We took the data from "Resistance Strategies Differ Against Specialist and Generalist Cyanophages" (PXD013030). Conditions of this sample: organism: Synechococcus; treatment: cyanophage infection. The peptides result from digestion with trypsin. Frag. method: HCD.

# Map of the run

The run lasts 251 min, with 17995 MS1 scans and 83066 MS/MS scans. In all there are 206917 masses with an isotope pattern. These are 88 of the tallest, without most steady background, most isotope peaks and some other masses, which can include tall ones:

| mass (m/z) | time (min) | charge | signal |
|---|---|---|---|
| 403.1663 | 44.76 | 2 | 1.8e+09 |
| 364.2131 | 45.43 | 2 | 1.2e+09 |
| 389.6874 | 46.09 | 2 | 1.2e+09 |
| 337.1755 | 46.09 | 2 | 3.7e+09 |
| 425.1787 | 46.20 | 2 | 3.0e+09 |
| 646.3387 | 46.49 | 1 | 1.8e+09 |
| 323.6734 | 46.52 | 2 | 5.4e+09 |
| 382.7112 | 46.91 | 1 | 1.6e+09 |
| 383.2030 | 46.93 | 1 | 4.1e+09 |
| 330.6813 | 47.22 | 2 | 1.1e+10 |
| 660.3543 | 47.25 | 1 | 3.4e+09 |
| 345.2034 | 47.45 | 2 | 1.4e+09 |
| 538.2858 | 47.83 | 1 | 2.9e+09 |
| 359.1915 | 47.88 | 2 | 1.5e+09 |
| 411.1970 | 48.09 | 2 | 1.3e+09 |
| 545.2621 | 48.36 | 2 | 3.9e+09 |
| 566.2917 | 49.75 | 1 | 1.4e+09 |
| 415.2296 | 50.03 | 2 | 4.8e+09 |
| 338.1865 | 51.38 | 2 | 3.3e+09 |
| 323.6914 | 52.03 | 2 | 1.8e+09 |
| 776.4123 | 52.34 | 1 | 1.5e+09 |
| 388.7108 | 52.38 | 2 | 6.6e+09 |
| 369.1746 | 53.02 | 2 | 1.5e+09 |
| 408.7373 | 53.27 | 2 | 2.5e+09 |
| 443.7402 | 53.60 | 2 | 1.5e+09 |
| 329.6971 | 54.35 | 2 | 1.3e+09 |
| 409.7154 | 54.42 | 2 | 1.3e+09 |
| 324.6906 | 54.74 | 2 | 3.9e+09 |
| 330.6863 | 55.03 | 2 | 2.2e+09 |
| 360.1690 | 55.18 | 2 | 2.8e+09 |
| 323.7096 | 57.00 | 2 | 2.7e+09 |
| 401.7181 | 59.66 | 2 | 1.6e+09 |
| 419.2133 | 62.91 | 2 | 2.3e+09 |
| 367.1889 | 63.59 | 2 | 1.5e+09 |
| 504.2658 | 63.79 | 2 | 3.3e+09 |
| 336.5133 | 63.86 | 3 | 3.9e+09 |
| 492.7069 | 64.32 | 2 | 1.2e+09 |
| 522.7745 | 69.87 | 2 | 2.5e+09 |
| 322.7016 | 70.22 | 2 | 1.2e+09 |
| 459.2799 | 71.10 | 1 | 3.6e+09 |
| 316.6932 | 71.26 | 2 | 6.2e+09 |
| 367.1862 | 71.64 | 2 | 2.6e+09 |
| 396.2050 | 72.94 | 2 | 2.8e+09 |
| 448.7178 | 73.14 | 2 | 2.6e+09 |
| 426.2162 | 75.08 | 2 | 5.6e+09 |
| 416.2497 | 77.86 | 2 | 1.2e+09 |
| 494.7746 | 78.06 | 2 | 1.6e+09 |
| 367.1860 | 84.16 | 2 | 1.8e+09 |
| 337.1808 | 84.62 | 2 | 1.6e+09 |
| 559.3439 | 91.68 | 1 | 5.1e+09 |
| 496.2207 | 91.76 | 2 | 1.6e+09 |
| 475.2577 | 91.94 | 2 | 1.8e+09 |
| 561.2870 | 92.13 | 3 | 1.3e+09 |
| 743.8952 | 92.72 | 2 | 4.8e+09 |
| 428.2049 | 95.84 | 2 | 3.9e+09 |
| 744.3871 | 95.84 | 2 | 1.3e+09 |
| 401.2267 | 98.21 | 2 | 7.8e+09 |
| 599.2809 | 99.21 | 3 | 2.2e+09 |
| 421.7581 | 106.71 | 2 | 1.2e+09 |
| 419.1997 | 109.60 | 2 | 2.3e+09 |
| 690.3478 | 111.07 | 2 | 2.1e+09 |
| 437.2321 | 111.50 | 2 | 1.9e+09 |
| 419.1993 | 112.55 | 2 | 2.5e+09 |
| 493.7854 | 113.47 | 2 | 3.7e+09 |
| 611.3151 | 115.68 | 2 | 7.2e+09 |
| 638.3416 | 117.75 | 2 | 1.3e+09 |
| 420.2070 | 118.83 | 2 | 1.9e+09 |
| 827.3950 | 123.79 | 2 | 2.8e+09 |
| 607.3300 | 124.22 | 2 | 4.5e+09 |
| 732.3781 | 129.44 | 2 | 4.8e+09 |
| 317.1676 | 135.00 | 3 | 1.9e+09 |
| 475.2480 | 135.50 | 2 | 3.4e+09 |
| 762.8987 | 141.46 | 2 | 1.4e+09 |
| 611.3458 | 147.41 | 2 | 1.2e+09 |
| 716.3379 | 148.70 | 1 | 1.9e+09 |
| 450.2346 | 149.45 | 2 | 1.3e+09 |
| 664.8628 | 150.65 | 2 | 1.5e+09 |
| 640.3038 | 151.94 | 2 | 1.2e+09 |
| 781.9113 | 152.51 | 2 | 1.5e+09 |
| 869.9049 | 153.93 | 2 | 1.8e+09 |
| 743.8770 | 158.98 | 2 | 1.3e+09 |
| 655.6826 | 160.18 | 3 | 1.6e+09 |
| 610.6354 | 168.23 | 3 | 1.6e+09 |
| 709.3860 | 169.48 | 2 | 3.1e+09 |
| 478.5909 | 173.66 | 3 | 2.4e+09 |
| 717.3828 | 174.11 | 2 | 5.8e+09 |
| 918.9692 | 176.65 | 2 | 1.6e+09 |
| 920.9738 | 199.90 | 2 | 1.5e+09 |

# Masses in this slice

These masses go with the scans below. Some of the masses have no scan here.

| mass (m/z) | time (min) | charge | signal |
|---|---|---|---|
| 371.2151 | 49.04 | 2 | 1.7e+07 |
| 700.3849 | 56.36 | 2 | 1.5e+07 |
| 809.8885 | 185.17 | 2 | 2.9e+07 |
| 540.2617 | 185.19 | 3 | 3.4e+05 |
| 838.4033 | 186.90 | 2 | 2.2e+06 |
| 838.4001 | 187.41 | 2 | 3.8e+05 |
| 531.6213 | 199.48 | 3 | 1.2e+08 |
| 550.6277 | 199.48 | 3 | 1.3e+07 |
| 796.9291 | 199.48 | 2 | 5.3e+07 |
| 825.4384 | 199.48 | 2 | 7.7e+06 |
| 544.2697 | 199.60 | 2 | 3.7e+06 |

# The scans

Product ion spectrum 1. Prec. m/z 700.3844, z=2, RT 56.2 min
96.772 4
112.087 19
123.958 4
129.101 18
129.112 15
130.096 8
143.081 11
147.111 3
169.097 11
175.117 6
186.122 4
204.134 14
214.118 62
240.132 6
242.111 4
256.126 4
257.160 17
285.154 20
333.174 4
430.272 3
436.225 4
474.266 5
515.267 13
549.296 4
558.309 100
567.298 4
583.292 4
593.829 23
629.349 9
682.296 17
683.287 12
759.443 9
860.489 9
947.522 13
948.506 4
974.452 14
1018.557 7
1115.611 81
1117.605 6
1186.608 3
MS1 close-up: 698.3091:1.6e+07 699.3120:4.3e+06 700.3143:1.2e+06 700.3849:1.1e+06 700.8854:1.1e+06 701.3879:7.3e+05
Ranked matches:
- AAAAPASTGSK[Carbamidomethyl]GVVR (medium)
Assigned peaks: y1 +R = 175.12, y4 +GVV = 430.27, y7 +GSK[Carbamidomethyl] = 759.44, y8 +T = 860.49, y9 +S = 947.52, y9^2 = 474.27, y10 +A = 1018.56, y11 +P = 1115.61, y11^2 = 558.31, y12^2 +A = 593.83, y13^2 +A = 629.35, b2 +AA = 143.08, b3 +A = 214.12, b4 +A = 285.15, y2-NH3 = 257.16, a3 = 186.12, internal AP = 169.10, internal AAP = 240.13, internal PAS = 256.13, immonium R-NH3 = 112.09, immonium R = 129.11

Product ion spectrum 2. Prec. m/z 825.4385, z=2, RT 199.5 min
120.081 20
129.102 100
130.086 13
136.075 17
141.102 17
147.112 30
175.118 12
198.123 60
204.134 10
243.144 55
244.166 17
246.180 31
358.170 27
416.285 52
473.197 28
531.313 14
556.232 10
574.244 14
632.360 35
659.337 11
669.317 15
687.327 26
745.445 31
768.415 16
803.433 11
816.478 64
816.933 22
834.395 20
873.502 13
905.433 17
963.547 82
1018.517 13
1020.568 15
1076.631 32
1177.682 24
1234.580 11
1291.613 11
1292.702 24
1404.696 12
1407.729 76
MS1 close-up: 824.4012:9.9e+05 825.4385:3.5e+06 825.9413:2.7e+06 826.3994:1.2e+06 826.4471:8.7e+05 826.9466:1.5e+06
Ranked matches:
- [Carbamidomethyl]-GKDDTLFALTDGIVK (medium)
- GK[Carbamidomethyl]DDTLFALTDGIVK (very low)
Assigned peaks (best match): y1 +K = 147.11, y2 +V = 246.18, y4 +GI = 416.29, y5 +D = 531.31, y6 +T = 632.36, y7 +L = 745.45, y8 +A = 816.48, y9 +F = 963.55, y10 +L = 1076.63, y11 +T = 1177.68, y12 +D = 1292.70, y13 +D = 1407.73, y14^2 +K = 768.42, b2 +[Carbamidomethyl]-GK = 243.14, b3 +D = 358.17, b4 +D = 473.20, b5 +T = 574.24, b6 +L = 687.33, b7 +F = 834.40, b8 +A = 905.43, b9 +L = 1018.52, b11 +TD = 1234.58, b12 +G = 1291.61, b13 +I = 1404.70, y1-H2O = 129.10, y1-NH3 = 130.09, b5-H2O = 556.23, b6-H2O = 669.32, a6 = 659.34, immonium F = 120.08

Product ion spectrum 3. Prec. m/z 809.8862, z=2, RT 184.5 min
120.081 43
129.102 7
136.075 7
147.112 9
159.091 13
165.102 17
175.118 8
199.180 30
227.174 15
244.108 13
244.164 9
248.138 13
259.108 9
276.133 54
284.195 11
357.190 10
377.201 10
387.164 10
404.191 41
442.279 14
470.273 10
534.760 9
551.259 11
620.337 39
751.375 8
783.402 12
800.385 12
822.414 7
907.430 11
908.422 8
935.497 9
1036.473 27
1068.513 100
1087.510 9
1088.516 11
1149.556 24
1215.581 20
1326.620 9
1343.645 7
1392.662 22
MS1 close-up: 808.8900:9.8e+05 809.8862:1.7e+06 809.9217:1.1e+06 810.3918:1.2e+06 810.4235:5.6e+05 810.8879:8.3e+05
Ranked matches:
- FQQFPGMYPTFAGK (fairly high)
Assigned peaks: y1 +K = 147.11, y6 = 620.34, y7 +Y = 783.40, y10 +PGM = 1068.51, y10^2 = 534.76, y11 +F = 1215.58, y12 +Q = 1343.65, b2 +FQ = 276.13, b3 +Q = 404.19, b4 +F = 551.26, y1-H2O = 129.10, b2-NH3 = 259.11, b3-NH3 = 387.16, a2 = 248.14, immonium F = 120.08, immonium Y = 136.08
Probably mixed in: LLGWLEENSTVTEK [z=2] - b2 = 227.17, b3 = 284.20, y3 = 377.20, b4 = 470.27, y8 = 907.43, y9 = 1036.47, y10 = 1149.56, y12 = 1392.66

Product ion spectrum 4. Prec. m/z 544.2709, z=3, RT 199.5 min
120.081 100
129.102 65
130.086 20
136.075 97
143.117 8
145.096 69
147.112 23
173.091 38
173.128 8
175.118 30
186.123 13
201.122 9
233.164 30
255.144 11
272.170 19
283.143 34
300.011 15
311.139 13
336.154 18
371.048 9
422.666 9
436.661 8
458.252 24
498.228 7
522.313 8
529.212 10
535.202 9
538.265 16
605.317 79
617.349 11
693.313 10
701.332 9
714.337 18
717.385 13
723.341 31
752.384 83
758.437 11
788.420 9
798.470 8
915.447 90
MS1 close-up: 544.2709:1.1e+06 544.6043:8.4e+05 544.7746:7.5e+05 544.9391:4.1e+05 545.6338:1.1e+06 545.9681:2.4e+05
Ranked matches: unknown

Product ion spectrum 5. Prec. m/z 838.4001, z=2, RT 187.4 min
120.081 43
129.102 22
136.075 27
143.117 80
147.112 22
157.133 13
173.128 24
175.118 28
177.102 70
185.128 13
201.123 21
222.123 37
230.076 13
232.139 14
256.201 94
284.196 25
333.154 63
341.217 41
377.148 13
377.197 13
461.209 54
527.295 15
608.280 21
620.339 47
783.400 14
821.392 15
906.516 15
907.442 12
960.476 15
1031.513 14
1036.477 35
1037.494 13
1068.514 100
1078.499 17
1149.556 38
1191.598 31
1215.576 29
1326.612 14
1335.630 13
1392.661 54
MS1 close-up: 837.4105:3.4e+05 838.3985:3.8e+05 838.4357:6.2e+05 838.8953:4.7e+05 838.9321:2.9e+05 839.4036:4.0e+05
Ranked matches:
- [Carbamidomethyl]-FQQFPGMYPTFAGK (low)
Assigned peaks: y1 +K = 147.11, y6 = 620.34, y7 +Y = 783.40, y10 +PGM = 1068.51, y11 +F = 1215.58, b2 +[Carbamidomethyl]-FQ = 333.15, b3 +Q = 461.21, b4 +F = 608.28, y1-H2O = 129.10, y12-NH3 = 1326.61, a1 = 177.10, immonium F = 120.08, immonium Y = 136.08

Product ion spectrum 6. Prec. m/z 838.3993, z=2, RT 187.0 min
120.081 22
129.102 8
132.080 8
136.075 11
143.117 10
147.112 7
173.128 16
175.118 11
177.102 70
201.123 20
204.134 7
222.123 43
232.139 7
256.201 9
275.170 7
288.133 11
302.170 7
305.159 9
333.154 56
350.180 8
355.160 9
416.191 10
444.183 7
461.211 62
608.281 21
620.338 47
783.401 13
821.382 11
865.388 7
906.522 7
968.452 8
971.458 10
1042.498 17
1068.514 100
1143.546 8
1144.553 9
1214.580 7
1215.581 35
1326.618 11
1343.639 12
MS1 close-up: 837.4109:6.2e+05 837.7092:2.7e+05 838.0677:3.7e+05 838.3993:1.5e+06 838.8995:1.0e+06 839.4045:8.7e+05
Compared with scan 3, the neutral mass is about 57.03 Da heavier. Recurring here: scan 3's y1, y6, y7, y10, y11 and y12. Shifted by that mass: that scan's b2 to 333.15, b3 to 461.21, b4 to 608.28.
Ranked matches:
- [Carbamidomethyl]-FQQFPGMYPTFAGK (medium)
Assigned peaks: y1 +K = 147.11, y2 +G = 204.13, y3 +A = 275.17, y6 +PTF = 620.34, y7 +Y = 783.40, y9 +GM = 971.46, y10 +P = 1068.51, y11 +F = 1215.58, y12 +Q = 1343.64, b2 +[Carbamidomethyl]-FQ = 333.15, b3 +Q = 461.21, b4 +F = 608.28, y1-H2O = 129.10, y12-NH3 = 1326.62, b3-NH3 = 444.18, a1 = 177.10, a2 = 305.16, immonium F = 120.08, immonium Y = 136.08

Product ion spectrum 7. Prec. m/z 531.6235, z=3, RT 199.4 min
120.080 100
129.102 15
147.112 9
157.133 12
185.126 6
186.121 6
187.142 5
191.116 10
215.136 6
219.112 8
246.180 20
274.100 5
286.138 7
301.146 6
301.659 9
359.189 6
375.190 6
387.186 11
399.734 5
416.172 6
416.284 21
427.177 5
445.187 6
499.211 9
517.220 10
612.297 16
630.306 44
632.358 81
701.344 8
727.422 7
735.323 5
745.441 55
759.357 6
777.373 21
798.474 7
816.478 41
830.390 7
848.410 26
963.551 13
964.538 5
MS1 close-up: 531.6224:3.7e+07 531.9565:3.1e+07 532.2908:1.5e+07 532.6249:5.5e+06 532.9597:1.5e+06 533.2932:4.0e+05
Ranked matches:
- GKDDTLFALTDGIVK (high)
Assigned peaks: y1 +K = 147.11, y2 +V = 246.18, y4 +GI = 416.28, y6 +TD = 632.36, y7 +L = 745.44, y8 +A = 816.48, y9 +F = 963.55, b2 +GK = 186.12, b3 +D = 301.15, b4 +D = 416.17, b5 +T = 517.22, b6 +L = 630.31, b7 +F = 777.37, b8 +A = 848.41, y1-H2O = 129.10, y8-H2O = 798.47, y8-H2O^2 = 399.73, b5-H2O = 499.21, b6-H2O = 612.30, b7-H2O = 759.36, internal AL-CO = 157.13, internal AL = 185.13, internal TL-CO = 187.14, internal FA-CO = 191.12, internal TL = 215.14, internal FA = 219.11, internal TDG = 274.10, internal DGI = 286.14, internal LTDG = 387.19, internal DDTL = 445.19, immonium F = 120.08

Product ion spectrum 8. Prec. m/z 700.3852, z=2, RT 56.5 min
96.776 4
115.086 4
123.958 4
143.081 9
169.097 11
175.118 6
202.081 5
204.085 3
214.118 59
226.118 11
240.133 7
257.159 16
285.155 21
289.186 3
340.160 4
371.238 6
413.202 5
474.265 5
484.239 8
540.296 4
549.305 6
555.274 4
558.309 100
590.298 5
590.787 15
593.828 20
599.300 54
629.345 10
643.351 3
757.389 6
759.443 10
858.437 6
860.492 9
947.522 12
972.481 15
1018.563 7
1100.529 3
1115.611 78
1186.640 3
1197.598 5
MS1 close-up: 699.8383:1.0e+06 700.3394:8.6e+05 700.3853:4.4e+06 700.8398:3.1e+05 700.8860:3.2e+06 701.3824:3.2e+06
Ranked matches:
- AAAAPASTGSK[Carbamidomethyl]GVVR (medium)
Assigned peaks: y1 +R = 175.12, y7 = 759.44, y8 +T = 860.49, y9 +S = 947.52, y9^2 = 474.27, y10 +A = 1018.56, y11 +P = 1115.61, y11^2 = 558.31, y12 +A = 1186.64, y12^2 = 593.83, y13^2 +A = 629.35, b2 +AA = 143.08, b3 +A = 214.12, b4 +A = 285.16, y2-NH3 = 257.16, y11-H2O^2 = 549.31, a2 = 115.09, internal AP = 169.10, internal AAP = 240.13

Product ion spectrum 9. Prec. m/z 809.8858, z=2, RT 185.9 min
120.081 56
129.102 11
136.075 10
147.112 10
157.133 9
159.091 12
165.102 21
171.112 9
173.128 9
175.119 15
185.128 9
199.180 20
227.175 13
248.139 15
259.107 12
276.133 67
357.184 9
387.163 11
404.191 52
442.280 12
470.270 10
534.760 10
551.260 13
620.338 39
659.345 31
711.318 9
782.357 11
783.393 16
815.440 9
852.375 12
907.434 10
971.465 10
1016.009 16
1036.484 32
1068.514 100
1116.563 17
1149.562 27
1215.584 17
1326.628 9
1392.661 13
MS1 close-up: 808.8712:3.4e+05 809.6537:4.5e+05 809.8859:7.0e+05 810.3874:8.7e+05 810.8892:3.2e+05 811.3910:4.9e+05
The same precursor as scan 3. Recurring here: that scan's b3, b4, y1, y6, y7, y10, y10^2 and y11.
Ranked matches:
- FQQFPGMYPTFAGK (high)
Assigned peaks: y1 +K = 147.11, y6 = 620.34, y7 +Y = 783.39, y9 +GM = 971.47, y10 +P = 1068.51, y10^2 = 534.76, y11 +F = 1215.58, b2 +FQ = 276.13, b3 +Q = 404.19, b4 +F = 551.26, y1-H2O = 129.10, b2-NH3 = 259.11, b3-NH3 = 387.16, a2 = 248.14, immonium F = 120.08, immonium Y = 136.08

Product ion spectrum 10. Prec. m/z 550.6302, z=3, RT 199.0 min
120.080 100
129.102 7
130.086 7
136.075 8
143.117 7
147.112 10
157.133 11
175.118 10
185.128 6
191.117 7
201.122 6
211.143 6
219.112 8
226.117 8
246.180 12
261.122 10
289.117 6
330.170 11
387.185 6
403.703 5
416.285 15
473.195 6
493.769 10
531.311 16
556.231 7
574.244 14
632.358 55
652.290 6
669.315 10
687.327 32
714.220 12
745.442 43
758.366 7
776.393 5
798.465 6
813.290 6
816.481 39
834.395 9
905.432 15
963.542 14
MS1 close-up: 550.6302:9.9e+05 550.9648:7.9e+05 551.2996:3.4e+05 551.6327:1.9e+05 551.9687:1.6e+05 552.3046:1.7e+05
Ranked matches:
- GK[Carbamidomethyl]DDTLFALTDGIVK (low)
- [Carbamidomethyl]-GKDDTLFALTDGIVK (very low)
Assigned peaks (best match): y1 +K = 147.11, y2 +V = 246.18, y4 +GI = 416.29, y5 +D = 531.31, y6 +T = 632.36, y7 +L = 745.44, y8 +A = 816.48, y9 +F = 963.54, b4 = 473.20, b5 +T = 574.24, b6 +L = 687.33, b7 +F = 834.40, b8 +A = 905.43, y1-H2O = 129.10, y1-NH3 = 130.09, y8-H2O = 798.47, b2-NH3 = 226.12, b5-H2O = 556.23, b6-H2O = 669.32, internal AL-CO = 157.13, internal AL = 185.13, internal FA-CO = 191.12, internal FA = 219.11, internal LTDG = 387.19, immonium F = 120.08

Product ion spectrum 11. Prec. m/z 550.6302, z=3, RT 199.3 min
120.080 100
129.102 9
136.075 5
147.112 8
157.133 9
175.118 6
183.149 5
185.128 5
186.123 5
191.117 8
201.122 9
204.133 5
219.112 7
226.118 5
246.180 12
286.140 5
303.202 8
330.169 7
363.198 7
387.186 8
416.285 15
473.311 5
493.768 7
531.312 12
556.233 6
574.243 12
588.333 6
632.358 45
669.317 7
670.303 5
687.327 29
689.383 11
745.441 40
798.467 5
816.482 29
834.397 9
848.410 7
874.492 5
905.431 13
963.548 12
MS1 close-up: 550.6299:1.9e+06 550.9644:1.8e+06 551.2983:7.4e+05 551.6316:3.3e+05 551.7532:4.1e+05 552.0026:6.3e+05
Ranked matches:
- GK[Carbamidomethyl]DDTLFALTDGIVK (very low)
- GKD[Carbamidomethyl]DTLFALTDGIVK (very low)
- GKDD[Carbamidomethyl]TLFALTDGIVK (very low)
- [Carbamidomethyl]-GKDDTLFALTDGIVK (very low)
Assigned peaks (best match): y1 +K = 147.11, y2 +V = 246.18, y4 +GI = 416.29, y5 +D = 531.31, y6 +T = 632.36, y7 +L = 745.44, y8 +A = 816.48, y9 +F = 963.55, b5 = 574.24, b6 +L = 687.33, b7 +F = 834.40, b8 +A = 905.43, y1-H2O = 129.10, y8-H2O = 798.47, b2-NH3 = 226.12, b5-H2O = 556.23, b6-H2O = 669.32, b6-NH3 = 670.30, internal AL-CO = 157.13, internal AL = 185.13, internal FA-CO = 191.12, internal FA = 219.11, internal DGI = 286.14, internal LTDG = 387.19, immonium F = 120.08

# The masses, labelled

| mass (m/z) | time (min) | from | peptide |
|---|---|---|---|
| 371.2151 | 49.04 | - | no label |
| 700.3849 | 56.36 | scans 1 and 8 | AAAAPASTGSK[Carbamidomethyl]GVVR (uncertain) |
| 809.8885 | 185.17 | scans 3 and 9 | FQQFPGMYPTFAGK |
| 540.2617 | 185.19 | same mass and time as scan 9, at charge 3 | FQQFPGMYPTFAGK |
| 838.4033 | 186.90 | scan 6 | [Carbamidomethyl]-FQQFPGMYPTFAGK (uncertain) |
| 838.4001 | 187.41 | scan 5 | [Carbamidomethyl]-FQQFPGMYPTFAGK (only a guess) |
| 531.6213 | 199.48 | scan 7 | GKDDTLFALTDGIVK |
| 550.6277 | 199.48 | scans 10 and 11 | GK[Carbamidomethyl]DDTLFALTDGIVK (only a guess) |
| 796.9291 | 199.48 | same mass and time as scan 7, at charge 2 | GKDDTLFALTDGIVK |
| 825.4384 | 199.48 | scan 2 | [Carbamidomethyl]-GKDDTLFALTDGIVK (site uncertain) |
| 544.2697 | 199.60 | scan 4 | no label |